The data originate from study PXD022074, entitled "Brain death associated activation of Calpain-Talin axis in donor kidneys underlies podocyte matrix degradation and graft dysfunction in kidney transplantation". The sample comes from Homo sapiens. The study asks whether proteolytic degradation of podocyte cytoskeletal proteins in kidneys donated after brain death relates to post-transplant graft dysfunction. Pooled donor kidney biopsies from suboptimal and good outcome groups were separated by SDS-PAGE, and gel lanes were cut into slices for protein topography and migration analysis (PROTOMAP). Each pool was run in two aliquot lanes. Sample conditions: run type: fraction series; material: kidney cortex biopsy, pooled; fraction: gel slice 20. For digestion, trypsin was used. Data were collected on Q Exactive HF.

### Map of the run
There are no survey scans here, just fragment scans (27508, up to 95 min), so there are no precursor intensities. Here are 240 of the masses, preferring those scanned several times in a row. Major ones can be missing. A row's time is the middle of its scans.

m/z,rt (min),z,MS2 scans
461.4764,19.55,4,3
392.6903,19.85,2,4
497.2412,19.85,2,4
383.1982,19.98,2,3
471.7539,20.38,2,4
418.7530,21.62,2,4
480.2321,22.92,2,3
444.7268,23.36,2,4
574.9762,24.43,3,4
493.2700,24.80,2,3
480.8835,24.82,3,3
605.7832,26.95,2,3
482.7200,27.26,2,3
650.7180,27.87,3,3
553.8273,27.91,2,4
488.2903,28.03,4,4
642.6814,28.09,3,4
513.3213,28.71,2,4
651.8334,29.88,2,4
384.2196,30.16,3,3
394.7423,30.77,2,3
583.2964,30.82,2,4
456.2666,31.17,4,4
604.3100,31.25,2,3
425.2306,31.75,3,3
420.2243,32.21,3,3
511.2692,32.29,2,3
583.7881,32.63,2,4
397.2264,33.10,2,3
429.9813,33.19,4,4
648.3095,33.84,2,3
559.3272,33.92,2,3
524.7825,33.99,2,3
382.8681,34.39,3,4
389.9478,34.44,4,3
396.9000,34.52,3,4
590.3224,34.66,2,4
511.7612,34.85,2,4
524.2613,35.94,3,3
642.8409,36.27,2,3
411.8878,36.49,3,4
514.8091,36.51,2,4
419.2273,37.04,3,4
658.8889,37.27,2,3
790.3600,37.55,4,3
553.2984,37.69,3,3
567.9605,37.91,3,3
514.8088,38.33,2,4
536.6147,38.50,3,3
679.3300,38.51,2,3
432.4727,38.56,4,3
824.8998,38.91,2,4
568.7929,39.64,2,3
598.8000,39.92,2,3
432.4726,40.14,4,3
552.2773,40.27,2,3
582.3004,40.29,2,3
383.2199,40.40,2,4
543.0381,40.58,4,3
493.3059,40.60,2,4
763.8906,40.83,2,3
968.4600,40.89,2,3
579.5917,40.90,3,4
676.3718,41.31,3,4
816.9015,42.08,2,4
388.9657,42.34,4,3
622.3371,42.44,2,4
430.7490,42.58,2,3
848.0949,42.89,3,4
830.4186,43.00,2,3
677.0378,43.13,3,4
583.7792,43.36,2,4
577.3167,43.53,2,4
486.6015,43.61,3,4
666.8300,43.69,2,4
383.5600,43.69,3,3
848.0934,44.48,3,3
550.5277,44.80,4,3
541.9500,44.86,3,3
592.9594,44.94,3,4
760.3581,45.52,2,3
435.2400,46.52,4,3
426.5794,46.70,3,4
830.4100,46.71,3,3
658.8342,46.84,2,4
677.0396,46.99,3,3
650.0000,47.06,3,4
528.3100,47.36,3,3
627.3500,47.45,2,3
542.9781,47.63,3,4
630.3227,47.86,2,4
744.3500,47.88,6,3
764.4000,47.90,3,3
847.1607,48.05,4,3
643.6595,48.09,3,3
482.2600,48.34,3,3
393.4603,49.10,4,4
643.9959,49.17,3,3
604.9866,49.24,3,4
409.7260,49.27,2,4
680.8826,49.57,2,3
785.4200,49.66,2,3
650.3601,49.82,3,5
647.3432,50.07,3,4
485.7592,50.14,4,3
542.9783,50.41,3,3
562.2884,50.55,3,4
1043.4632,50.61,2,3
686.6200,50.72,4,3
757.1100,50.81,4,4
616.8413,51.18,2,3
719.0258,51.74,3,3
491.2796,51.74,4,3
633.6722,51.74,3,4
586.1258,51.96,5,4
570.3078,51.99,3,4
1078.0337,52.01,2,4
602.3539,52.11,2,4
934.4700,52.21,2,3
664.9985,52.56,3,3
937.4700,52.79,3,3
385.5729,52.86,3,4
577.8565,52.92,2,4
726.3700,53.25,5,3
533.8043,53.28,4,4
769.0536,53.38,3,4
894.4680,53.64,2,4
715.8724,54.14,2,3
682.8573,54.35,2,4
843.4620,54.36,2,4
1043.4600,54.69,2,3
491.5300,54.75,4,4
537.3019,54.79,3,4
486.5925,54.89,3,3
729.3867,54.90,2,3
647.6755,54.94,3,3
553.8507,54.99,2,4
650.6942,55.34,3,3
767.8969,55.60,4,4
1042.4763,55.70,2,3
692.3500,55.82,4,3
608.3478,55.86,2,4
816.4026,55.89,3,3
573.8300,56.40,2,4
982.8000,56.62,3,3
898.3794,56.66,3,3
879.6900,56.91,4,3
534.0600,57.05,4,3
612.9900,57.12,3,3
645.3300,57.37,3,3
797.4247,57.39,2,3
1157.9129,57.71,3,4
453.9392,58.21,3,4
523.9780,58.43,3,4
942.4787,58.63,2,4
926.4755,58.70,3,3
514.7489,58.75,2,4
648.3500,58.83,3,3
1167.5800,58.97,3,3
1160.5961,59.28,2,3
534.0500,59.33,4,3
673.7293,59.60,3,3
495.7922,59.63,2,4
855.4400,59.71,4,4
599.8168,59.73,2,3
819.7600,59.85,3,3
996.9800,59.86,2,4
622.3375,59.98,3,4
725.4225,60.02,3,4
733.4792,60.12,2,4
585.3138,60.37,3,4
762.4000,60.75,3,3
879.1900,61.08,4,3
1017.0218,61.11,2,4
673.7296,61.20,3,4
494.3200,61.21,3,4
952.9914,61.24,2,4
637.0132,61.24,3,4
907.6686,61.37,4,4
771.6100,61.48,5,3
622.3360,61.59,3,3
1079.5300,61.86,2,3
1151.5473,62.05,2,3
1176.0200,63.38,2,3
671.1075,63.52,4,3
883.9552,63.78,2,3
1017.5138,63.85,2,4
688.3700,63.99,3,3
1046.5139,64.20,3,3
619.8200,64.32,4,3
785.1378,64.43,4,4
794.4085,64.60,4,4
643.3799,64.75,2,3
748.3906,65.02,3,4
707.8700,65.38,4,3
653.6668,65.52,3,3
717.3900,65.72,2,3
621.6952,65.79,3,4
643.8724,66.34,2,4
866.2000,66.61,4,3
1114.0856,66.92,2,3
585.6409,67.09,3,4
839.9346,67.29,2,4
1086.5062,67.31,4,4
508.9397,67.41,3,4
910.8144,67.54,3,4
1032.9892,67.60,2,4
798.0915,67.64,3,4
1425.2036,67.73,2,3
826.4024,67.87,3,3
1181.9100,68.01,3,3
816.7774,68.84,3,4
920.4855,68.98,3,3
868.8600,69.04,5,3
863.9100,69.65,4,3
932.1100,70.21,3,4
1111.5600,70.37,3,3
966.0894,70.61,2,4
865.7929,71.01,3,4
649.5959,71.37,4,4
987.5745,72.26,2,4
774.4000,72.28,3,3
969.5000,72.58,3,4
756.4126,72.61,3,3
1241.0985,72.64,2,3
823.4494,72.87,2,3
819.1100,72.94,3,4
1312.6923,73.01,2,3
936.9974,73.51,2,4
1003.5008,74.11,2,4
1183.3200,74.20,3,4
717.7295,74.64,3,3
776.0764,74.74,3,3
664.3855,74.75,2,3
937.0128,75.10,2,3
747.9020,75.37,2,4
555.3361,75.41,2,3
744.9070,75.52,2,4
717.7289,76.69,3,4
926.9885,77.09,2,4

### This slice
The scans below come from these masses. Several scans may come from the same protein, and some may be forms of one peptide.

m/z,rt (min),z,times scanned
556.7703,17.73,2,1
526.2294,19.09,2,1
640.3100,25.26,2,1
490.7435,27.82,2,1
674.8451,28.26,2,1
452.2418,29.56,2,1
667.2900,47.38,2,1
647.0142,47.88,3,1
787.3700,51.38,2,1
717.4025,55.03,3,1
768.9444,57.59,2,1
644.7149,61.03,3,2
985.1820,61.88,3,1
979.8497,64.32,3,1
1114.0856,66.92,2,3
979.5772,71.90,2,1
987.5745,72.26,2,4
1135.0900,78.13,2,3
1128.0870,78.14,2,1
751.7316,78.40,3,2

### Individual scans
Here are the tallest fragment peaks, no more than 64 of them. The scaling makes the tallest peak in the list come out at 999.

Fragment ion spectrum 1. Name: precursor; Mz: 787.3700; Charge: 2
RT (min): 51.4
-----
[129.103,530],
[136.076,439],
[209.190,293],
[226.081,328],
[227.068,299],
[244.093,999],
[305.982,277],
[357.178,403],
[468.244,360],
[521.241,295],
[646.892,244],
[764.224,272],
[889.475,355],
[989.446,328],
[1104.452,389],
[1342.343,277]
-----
Peptide call: QDILDDSGYVSAYK [0.90]
From: Tubulin polymerization-promoting protein family member 3 (TPPP3, Q9BW30)
Fragment annotation: 468.244 [y4] | 989.446 [y9] | 244.093 [b2] | 357.178 [b3] | 129.103 [y1-18] | 226.081 [b2-18] | 227.068 [b2-17] | 136.076 [Imm-Y]

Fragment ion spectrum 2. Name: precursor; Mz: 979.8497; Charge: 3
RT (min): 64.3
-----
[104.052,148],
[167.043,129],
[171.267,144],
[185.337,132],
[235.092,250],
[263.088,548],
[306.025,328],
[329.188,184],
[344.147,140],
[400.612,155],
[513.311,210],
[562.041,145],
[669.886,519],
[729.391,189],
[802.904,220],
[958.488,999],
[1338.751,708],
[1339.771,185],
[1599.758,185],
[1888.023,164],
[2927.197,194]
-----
Peptide call: MMITSQDVLHSWAVPTLGLKTDAIPGR [0.60]
From: Cytochrome c oxidase subunit 2 (MT-CO2, P00403), if the peptide is right
Fragment annotation: 329.188 [y3] | 513.311 [y5] | 729.391 [y7] | 1338.751 [y13] | 669.886 [y13^2] | 263.088 [b2] | 1599.758 [b14] | 235.092 [a2] | 104.052 [Imm-M]

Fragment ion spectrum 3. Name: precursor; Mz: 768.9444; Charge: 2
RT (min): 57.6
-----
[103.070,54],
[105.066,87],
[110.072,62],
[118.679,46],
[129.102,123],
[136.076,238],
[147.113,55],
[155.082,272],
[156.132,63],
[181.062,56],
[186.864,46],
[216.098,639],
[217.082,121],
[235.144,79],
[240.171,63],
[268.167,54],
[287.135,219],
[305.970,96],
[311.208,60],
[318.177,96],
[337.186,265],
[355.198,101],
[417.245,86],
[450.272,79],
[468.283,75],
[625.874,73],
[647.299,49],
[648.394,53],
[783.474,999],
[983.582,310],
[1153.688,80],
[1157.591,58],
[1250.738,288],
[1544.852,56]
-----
Peptide call: SQAPGISLPGVLVGNK [0.99]
From: Intraflagellar transport protein 27 homolog (IFT27, Q9BW83)
Fragment annotation: 147.113 [y1] | 318.177 [y3] | 417.245 [y4] | 783.474 [y8] | 983.582 [y10] | 1153.688 [y12] | 1250.738 [y13] | 625.874 [y13^2] | 216.098 [b2] | 287.135 [b3] | 129.102 [y1-18] | 155.082 [int. PG] | 268.167 [int. PGI] | 355.198 [int. PGIS] | 468.283 [int. PGISL]

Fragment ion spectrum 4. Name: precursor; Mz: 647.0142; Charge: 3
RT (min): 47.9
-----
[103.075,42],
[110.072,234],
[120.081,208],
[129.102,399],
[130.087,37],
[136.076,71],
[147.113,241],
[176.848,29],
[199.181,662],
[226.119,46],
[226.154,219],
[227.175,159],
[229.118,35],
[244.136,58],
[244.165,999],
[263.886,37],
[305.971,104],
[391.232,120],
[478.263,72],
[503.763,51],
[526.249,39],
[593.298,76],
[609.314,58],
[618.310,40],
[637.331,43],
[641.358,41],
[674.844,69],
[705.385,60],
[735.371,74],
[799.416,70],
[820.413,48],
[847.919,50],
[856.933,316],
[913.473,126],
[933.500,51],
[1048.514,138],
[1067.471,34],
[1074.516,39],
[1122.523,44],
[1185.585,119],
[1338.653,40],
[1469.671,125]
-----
Peptide call: IIDKNGIHDLDNISFPK [0.99]
From: Proteasome subunit beta type-2 (PSMB2, P49721)
Fragment annotation: 147.113 [y1] | 244.165 [y2] | 391.232 [y3] | 478.263 [y4] | 705.385 [y6] | 820.413 [y7] | 933.500 [y8] | 1048.514 [y9] | 1185.585 [y10] | 593.298 [y10^2] | 735.371 [y13^2] | 799.416 [y14^2] | 856.933 [y15^2] | 913.473 [y16^2] | 227.175 [b2] | 641.358 [b6] | 503.763 [b9^2] | 674.844 [b12^2] | 129.102 [y1-18] | 130.087 [y1-17] | 226.154 [y2-18] | 1338.653 [y12-17] | 847.919 [y15-18^2] | 609.314 [b11-17^2] | 199.181 [a2] | 229.118 [int. ID] | 110.072 [Imm-H] | 120.081 [Imm-F]

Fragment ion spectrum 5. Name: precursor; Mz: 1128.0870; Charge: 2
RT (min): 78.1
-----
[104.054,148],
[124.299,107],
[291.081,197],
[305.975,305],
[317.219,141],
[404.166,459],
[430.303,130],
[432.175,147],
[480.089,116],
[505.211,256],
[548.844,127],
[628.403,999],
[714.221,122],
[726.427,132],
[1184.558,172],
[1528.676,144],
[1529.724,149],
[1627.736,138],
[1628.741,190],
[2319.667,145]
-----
Peptide call: [Formyl]-MMITSQDVLHSWAVPTLGLK [0.40]
From: Cytochrome c oxidase subunit 2 (MT-CO2, P00403), if the peptide is right
Fragment annotation: 317.219 [y3] | 430.303 [y4] | 628.403 [y6] | 291.081 [b2] | 404.166 [b3] | 505.211 [b4] | 1184.558 [b10] | 1528.676 [b13] | 1627.736 [b14] | 432.175 [int. TSQD] | 104.054 [Imm-M] | 1628.741 [b14 isotope]

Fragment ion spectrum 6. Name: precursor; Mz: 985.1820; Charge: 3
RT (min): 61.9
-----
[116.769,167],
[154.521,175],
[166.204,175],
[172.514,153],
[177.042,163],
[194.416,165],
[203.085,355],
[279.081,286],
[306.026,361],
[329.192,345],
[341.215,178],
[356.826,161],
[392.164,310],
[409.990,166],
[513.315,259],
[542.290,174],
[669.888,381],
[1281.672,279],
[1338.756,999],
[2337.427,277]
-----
Peptide call: M[Oxidation]MITSQDVLHSWAVPTLGLKTDAIPGR [0.30]; alternatively MM[Oxidation]ITSQDVLHSWAVPTLGLKTDAIPGR [0.25]
The fragments leave the site open.
From: Cytochrome c oxidase subunit 2 (MT-CO2, P00403), if the peptide is right
Fragment annotation (top candidate): 329.192 [y3] | 513.315 [y5] | 1338.756 [y13] | 669.888 [y13^2] | 1281.672 [y24^2] | 279.081 [b2] | 392.164 [b3]

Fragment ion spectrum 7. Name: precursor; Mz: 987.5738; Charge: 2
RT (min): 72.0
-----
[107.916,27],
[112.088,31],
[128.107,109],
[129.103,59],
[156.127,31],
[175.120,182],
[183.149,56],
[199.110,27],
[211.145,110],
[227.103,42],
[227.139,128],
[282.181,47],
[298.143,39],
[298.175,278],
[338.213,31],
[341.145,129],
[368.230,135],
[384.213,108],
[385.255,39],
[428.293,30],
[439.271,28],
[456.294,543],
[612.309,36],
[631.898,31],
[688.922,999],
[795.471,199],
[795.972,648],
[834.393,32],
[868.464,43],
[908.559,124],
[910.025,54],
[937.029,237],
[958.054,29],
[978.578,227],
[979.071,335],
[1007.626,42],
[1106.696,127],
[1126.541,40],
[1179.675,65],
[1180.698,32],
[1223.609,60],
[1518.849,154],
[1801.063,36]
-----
Peptide call: [Acetyl]-LLDVDNRVVLPIEAPIR [0.90]
From: Cytochrome c oxidase subunit 2 (MT-CO2, P00403)
Fragment annotation: 175.120 [y1] | 385.255 [y3] | 456.294 [y4] | 795.471 [y7] | 908.559 [y8] | 1007.626 [y9] | 1106.696 [y10] | 631.898 [y11^2] | 688.922 [y12^2] | 795.972 [y14^2] | 910.025 [y16^2] | 384.213 [b3] | 868.464 [b7] | 1179.675 [b10] | 1518.849 [b13] | 368.230 [y3-17] | 439.271 [y4-17] | 128.107 [a1] | 978.578 [parent-18^2] | 979.071 [parent-17^2] | 183.149 [int. LP-28] | 211.145 [int. LP] | 282.181 [int. API] | 112.088 [Imm-R-17]

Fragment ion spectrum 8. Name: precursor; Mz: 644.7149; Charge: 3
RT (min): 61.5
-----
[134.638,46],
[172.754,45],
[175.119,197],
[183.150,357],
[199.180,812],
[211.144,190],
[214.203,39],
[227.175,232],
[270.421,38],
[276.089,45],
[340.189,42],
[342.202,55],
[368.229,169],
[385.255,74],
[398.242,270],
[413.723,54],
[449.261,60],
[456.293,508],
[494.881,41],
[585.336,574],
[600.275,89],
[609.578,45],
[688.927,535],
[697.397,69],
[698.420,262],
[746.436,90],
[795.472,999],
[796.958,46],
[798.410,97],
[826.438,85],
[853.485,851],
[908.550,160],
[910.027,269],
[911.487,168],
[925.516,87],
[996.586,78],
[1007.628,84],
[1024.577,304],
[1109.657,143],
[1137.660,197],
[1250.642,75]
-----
Compared with scan 7, this peptide measures about 42.01 Da lighter. Shared peaks include scan 7's y1, y3, y4, y7, y8, y9, y12^2 and y16^2. Shifted by that mass: that scan's b3 to 342.202, b7 to 826.438, b10 to 1137.660.
Peptide call: LLDVDNRVVLPIEAPIR [0.99]
From: Cytochrome c oxidase subunit 2 (MT-CO2, P00403)
Fragment annotation: 175.119 [y1] | 385.255 [y3] | 456.293 [y4] | 585.336 [y5] | 698.420 [y6] | 795.472 [y7] | 398.242 [y7^2] | 908.550 [y8] | 1007.628 [y9] | 688.927 [y12^2] | 746.436 [y13^2] | 853.485 [y15^2] | 910.027 [y16^2] | 227.175 [b2] | 342.202 [b3] | 826.438 [b7] | 413.723 [b7^2] | 925.516 [b8] | 1024.577 [b9] | 1137.660 [b10] | 368.229 [y3-17] | 199.180 [a2] | 996.586 [a9] | 183.150 [int. LP-28] | 211.144 [int. LP] | 340.189 [int. PIE]

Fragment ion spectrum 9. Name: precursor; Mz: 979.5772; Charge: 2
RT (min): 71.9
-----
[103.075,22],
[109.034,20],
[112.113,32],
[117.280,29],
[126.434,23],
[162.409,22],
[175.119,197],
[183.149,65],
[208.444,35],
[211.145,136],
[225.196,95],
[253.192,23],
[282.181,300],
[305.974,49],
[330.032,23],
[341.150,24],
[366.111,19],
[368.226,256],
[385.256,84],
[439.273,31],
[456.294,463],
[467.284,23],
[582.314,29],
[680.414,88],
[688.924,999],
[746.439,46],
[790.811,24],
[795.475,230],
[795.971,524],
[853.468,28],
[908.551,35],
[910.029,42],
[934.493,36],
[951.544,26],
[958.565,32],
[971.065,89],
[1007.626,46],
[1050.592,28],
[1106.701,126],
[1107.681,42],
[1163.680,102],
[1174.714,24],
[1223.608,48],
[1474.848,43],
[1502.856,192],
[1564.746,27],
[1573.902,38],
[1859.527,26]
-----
Compared with scan 8, this peptide measures about 26.02 Da heavier. Recurring here: scan 8's y3, y4, y7, y8, y9, y12^2, y13^2 and y16^2. Moved by the same mass: scan 8's b2 to 253.192, b9 to 1050.592, b10 to 1163.680.
Peptide call: [Delta:H(2)C(2)]-LLDVDNRVVLPIEAPIR [0.85]
From: Cytochrome c oxidase subunit 2 (MT-CO2, P00403)
Fragment annotation: 175.119 [y1] | 385.256 [y3] | 456.294 [y4] | 795.475 [y7] | 908.551 [y8] | 1007.626 [y9] | 1106.701 [y10] | 688.924 [y12^2] | 746.439 [y13^2] | 795.971 [y14^2] | 910.029 [y16^2] | 253.192 [b2] | 467.284 [b4] | 582.314 [b5] | 1050.592 [b9] | 1163.680 [b10] | 1502.856 [b13] | 1573.902 [b14] | 368.226 [y3-17] | 439.273 [y4-17] | 680.414 [y6-18] | 1474.848 [y13-17] | 934.493 [b8-17] | 112.113 [a1] | 225.196 [a2] | 971.065 [parent-17^2] | 183.149 [int. LP-28] | 211.145 [int. LP] | 282.181 [int. API]

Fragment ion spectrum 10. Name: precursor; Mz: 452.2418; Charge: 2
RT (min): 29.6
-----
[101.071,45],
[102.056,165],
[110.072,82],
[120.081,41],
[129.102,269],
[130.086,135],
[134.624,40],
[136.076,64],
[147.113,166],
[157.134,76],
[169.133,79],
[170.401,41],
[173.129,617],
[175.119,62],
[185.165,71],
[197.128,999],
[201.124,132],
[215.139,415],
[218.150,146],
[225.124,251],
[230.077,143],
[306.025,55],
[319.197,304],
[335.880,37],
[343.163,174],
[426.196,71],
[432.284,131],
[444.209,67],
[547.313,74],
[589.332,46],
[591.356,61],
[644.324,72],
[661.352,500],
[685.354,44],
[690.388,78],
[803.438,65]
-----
Peptide call: unidentified

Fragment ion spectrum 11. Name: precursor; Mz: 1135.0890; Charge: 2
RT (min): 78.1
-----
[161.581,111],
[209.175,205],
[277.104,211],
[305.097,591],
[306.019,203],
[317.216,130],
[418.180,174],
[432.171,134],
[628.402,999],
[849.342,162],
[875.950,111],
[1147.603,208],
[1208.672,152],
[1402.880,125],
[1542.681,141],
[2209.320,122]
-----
Peptide call: [Acetyl]-MMITSQDVLHSWAVPTLGLK [0.40]
From: Cytochrome c oxidase subunit 2 (MT-CO2, P00403), if the peptide is right
Fragment annotation: 317.216 [y3] | 628.402 [y6] | 1208.672 [y11] | 305.097 [b2] | 418.180 [b3] | 849.342 [b7] | 277.104 [a2] | 432.171 [int. TSQD]

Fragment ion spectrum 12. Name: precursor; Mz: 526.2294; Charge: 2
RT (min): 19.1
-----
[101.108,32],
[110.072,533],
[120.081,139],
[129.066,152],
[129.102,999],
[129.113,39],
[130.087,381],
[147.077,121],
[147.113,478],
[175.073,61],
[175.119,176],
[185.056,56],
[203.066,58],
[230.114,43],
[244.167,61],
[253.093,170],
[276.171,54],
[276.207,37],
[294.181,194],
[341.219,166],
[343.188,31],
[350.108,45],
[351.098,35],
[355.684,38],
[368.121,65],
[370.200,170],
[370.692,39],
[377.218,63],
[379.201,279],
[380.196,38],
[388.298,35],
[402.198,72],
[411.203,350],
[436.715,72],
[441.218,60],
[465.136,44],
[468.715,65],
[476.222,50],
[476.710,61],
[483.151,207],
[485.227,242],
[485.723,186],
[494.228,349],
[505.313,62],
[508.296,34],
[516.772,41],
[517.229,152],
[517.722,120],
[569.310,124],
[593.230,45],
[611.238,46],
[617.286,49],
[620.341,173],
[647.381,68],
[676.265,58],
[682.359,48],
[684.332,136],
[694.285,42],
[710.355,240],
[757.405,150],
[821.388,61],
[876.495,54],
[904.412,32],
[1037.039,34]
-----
Peptide call: DDHDKM[Oxidation]FK [0.99]
From: Proteasome subunit beta type-2 (PSMB2, P49721)
Fragment annotation: 147.113 [y1] | 294.181 [y2] | 441.218 [y3] | 569.310 [y4] | 684.332 [y5] | 821.388 [y6] | 411.203 [y6^2] | 468.715 [y7^2] | 368.121 [b3] | 483.151 [b4] | 611.238 [b5] | 129.102 [y1-18] | 130.087 [y1-17] | 276.171 [y2-18] | 377.218 [y3-64] | 505.313 [y4-64] | 620.341 [y5-64] | 379.201 [y6-64^2] | 402.198 [y6-18^2] | 436.715 [y7-64^2] | 350.108 [b3-18] | 465.136 [b4-18] | 593.230 [b5-18] | 203.066 [a2] | 494.228 [parent-64^2] | 517.229 [parent-18^2] | 517.722 [parent-17^2] | 253.093 [int. DH] | 101.108 [Imm-K] | 110.072 [Imm-H] | 120.081 [Imm-F]

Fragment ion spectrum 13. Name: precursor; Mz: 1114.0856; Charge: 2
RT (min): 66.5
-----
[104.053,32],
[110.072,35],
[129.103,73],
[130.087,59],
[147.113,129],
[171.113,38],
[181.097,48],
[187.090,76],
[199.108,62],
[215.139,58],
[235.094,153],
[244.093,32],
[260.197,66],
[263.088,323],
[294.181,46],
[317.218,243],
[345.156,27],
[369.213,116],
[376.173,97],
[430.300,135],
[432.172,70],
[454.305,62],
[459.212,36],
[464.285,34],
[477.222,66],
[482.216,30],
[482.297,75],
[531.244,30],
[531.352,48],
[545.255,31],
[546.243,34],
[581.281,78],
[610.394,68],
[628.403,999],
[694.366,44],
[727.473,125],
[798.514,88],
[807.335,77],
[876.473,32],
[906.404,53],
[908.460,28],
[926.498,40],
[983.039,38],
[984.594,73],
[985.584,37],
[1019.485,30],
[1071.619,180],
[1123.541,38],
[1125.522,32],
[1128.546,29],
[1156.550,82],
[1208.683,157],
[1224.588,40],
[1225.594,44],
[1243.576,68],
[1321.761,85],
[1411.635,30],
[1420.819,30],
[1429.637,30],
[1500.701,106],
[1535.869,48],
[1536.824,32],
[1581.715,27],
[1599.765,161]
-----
Peptide call: MMITSQDVLHSWAVPTLGLK [0.99]
From: Cytochrome c oxidase subunit 2 (MT-CO2, P00403)
Fragment annotation: 147.113 [y1] | 260.197 [y2] | 317.218 [y3] | 430.300 [y4] | 531.352 [y5] | 628.403 [y6] | 727.473 [y7] | 798.514 [y8] | 984.594 [y9] | 1071.619 [y10] | 1208.683 [y11] | 1321.761 [y12] | 1420.819 [y13] | 1535.869 [y14] | 926.498 [y17^2] | 983.039 [y18^2] | 263.088 [b2] | 376.173 [b3] | 477.222 [b4] | 807.335 [b7] | 906.404 [b8] | 1019.485 [b9] | 1156.550 [b10] | 1243.576 [b11] | 1429.637 [b12] | 1500.701 [b13] | 1599.765 [b14] | 129.103 [y1-18] | 130.087 [y1-17] | 610.394 [y6-18] | 459.212 [b4-18] | 546.243 [b5-18] | 1411.635 [b12-18] | 235.094 [a2] | 171.113 [int. AV] | 181.097 [int. PT-18] | 199.108 [int. PT] | 215.139 [int. IT] | 244.093 [int. QD] | 345.156 [int. SWA] | 369.213 [int. AVPT] | 432.172 [int. TSQD] | 482.216 [int. HSWA] | 482.297 [int. PTLGL] | 104.053 [Imm-M] | 110.072 [Imm-H]

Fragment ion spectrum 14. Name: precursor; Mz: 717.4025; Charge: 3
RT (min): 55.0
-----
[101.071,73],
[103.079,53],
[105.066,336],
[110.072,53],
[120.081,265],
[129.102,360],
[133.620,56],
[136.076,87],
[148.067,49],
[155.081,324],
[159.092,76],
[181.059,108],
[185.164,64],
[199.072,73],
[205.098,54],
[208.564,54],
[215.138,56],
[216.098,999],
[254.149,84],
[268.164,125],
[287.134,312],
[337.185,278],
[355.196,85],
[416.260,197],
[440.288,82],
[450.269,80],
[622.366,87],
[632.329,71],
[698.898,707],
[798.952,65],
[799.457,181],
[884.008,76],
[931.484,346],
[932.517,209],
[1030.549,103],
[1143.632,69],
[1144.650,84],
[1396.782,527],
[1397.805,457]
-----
Relative to scan 3, this peptide measures about 613.31 Da heavier. Shared peaks include scan 3's b2 and b3. Moved by the same mass, divided by the ion's charge: scan 3's y3 to 931.484 (y9 here), y4 to 1030.549 (y10 here), y8 to 1396.782 (y14 here), y13^2 to 932.517 (y19^2 here).
Peptide call: SQAPGISLPGVLVGNKTDLAGR [0.90]
From: Intraflagellar transport protein 27 homolog (IFT27, Q9BW83)
Fragment annotation: 416.260 [y4] | 632.329 [y6] | 931.484 [y9] | 1030.549 [y10] | 1143.632 [y11] | 1396.782 [y14] | 698.898 [y14^2] | 798.952 [y16^2] | 884.008 [y18^2] | 932.517 [y19^2] | 216.098 [b2] | 287.134 [b3] | 199.072 [b2-17] | 155.081 [int. PG] | 254.149 [int. PGV] | 268.164 [int. PGI] | 355.196 [int. PGIS] | 101.071 [Imm-Q]

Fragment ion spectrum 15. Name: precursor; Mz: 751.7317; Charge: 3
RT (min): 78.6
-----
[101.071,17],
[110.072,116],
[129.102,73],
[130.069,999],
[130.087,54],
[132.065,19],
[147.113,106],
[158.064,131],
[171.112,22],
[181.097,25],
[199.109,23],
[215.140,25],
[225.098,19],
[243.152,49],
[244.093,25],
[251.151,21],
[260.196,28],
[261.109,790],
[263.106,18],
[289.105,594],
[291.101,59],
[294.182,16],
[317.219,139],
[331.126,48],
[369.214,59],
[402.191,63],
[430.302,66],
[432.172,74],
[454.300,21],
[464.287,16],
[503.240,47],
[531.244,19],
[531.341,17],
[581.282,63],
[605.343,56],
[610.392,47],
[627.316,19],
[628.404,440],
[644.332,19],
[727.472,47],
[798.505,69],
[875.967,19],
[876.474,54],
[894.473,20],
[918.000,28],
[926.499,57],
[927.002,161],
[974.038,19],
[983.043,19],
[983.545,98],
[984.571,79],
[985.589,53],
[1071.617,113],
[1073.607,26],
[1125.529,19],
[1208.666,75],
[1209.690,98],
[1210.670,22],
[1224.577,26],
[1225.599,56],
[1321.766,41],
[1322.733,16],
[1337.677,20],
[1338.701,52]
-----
Relative to scan 13, the neutral mass is about 26.02 Da heavier. Recurring here: that scan's y6, y7, y8, y10, y11, y12, y17^2 and y18^2. Moved by the same mass: that scan's b2 to 289.105, b3 to 402.191, b4 to 503.240.
Peptide call: [Delta:H(2)C(2)]-MMITSQDVLHSWAVPTLGLK [0.90]
From: Cytochrome c oxidase subunit 2 (MT-CO2, P00403)
Fragment annotation: 147.113 [y1] | 260.196 [y2] | 317.219 [y3] | 430.302 [y4] | 531.341 [y5] | 628.404 [y6] | 727.472 [y7] | 798.505 [y8] | 984.571 [y9] | 1071.617 [y10] | 1208.666 [y11] | 1321.766 [y12] | 875.967 [y16^2] | 926.499 [y17^2] | 983.043 [y18^2] | 158.064 [b1] | 289.105 [b2] | 402.191 [b3] | 503.240 [b4] | 129.102 [y1-18] | 130.087 [y1-17] | 610.392 [y6-18] | 918.000 [y17-17^2] | 974.038 [y18-18^2] | 130.069 [a1] | 261.109 [a2] | 171.112 [int. AV] | 181.097 [int. PT-18] | 199.109 [int. PT] | 215.140 [int. IT] | 225.098 [int. HS] | 244.093 [int. QD] | 251.151 [int. LH] | 331.126 [int. SQD] | 369.214 [int. AVPT] | 432.172 [int. TSQD] | 101.071 [Imm-Q] | 110.072 [Imm-H]

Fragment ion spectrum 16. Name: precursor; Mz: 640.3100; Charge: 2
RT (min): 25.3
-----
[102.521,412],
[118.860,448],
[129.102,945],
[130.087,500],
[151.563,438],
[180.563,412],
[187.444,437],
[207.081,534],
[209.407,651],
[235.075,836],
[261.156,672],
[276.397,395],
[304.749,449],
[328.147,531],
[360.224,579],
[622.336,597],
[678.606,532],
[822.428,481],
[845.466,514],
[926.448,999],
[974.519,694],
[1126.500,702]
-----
Peptide call: M[Oxidation]SAEDIEKVNK [0.90]
From: Malignant T-cell-amplified sequence 1 (MCTS1, Q9ULC4) (or a close relative)
Fragment annotation: 261.156 [y2] | 360.224 [y3] | 845.466 [y7] | 974.519 [y8] | 235.075 [b2] | 129.102 [y1-18] | 130.087 [y1-17] | 207.081 [a2]

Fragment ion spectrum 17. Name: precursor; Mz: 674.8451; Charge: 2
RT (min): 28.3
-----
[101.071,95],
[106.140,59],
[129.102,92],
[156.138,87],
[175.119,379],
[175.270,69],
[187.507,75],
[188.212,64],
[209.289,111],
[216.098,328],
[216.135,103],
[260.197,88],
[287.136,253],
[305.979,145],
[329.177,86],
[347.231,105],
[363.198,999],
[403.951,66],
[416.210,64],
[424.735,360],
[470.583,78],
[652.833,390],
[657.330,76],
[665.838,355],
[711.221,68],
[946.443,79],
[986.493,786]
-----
Peptide call: TGGAVDRLTDTSR [0.99]
From: Tubulin polymerization-promoting protein family member 3 (TPPP3, Q9BW30)
Fragment annotation: 175.119 [y1] | 363.198 [y3] | 424.735 [y7^2] | 216.098 [b3] | 287.136 [b4] | 657.330 [b7] | 986.493 [b10] | 665.838 [parent-18^2]

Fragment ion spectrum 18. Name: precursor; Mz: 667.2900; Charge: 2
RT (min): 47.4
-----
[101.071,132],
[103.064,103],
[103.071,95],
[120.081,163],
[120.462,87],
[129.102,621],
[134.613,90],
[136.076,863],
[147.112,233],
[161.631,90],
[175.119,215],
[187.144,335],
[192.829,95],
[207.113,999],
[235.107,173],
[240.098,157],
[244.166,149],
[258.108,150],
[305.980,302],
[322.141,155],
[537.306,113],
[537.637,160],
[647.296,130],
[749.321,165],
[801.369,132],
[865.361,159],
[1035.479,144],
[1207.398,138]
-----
Peptide call: AYSFAM[Oxidation]GC[Carbamidomethyl]WPK [0.99]
From: ERI1 exoribonuclease 3 (ERI3, O43414)
Fragment annotation: 147.112 [y1] | 244.166 [y2] | 647.296 [y5] | 865.361 [y7] | 235.107 [b2] | 322.141 [b3] | 129.102 [y1-18] | 801.369 [y7-64] | 207.113 [a2] | 120.081 [Imm-F] | 136.076 [Imm-Y]

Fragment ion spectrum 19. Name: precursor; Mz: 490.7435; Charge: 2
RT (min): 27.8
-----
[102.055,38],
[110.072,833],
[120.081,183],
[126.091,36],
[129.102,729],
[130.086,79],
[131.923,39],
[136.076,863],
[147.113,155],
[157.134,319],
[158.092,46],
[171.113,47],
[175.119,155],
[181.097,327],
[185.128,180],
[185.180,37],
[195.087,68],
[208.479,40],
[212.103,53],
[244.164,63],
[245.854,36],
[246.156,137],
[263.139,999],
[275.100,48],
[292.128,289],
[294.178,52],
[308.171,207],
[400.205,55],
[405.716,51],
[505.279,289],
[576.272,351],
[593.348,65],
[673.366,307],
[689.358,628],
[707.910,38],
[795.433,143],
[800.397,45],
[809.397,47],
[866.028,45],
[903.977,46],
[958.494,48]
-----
Peptide call: no reliable match

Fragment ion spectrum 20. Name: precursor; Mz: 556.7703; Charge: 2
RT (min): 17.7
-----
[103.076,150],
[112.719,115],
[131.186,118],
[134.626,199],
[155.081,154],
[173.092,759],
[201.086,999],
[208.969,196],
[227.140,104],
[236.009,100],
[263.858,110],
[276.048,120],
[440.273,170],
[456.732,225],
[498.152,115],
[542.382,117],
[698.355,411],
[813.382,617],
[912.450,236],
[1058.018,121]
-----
Peptide call: AEVDEEHRK [0.99]
From: Biogenesis of lysosome-related organelles complex 1 subunit 5 (BLOC1S5, Q8TDH9)
Fragment annotation: 440.273 [y3] | 698.355 [y5] | 813.382 [y6] | 912.450 [y7] | 456.732 [y7^2] | 201.086 [b2] | 173.092 [a2]

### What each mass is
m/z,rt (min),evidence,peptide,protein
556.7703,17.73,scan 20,AEVDEEHRK,BLOC1S5
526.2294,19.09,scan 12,DDHDKM[Oxidation]FK,PSMB2
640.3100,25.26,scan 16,M[Oxidation]SAEDIEKVNK,MCTS1 (or a close relative)
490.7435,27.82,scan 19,unlabelled,-
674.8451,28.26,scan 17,TGGAVDRLTDTSR,TPPP3
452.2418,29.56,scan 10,unlabelled,-
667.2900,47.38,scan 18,AYSFAM[Oxidation]GC[Carbamidomethyl]WPK,ERI3
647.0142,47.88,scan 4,IIDKNGIHDLDNISFPK,PSMB2
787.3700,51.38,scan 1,QDILDDSGYVSAYK,TPPP3
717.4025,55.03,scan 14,SQAPGISLPGVLVGNKTDLAGR,IFT27
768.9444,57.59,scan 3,SQAPGISLPGVLVGNK,IFT27
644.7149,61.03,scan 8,LLDVDNRVVLPIEAPIR,MT-CO2
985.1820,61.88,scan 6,M[Oxidation]MITSQDVLHSWAVPTLGLKTDAIPGR (only a guess),"MT-CO2, if the peptide is right"
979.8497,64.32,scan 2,MMITSQDVLHSWAVPTLGLKTDAIPGR (uncertain),"MT-CO2, if the peptide is right"
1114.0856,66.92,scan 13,MMITSQDVLHSWAVPTLGLK,MT-CO2
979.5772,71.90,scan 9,[Delta:H(2)C(2)]-LLDVDNRVVLPIEAPIR,MT-CO2
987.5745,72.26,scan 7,[Acetyl]-LLDVDNRVVLPIEAPIR,MT-CO2
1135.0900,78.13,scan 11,[Acetyl]-MMITSQDVLHSWAVPTLGLK (only a guess),"MT-CO2, if the peptide is right"
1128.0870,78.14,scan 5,[Formyl]-MMITSQDVLHSWAVPTLGLK (only a guess),"MT-CO2, if the peptide is right"
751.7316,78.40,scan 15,[Delta:H(2)C(2)]-MMITSQDVLHSWAVPTLGLK,MT-CO2

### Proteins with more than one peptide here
- Scans 1 and 17: 2 peptides of Tubulin polymerization-promoting protein family member 3 (TPPP3, Q9BW30). These scans cover residues 118-130 and 152-165 of its 176 residues.
- Scans 3 and 14: 2 peptides of Intraflagellar transport protein 27 homolog (IFT27, Q9BW83). These scans cover residues 109-130 of its 186 residues.
- Scans 4 and 12: 2 peptides of Proteasome subunit beta type-2 (PSMB2, P49721). These scans cover residues 30-37 and 182-198 of its 201 residues.
- Scans 7, 8, 9, 13 and 15: 2 peptides of Cytochrome c oxidase subunit 2 (MT-CO2, P00403). These scans cover residues 135-171 of its 227 residues. Scans 2, 5, 6 and 11 may belong here too.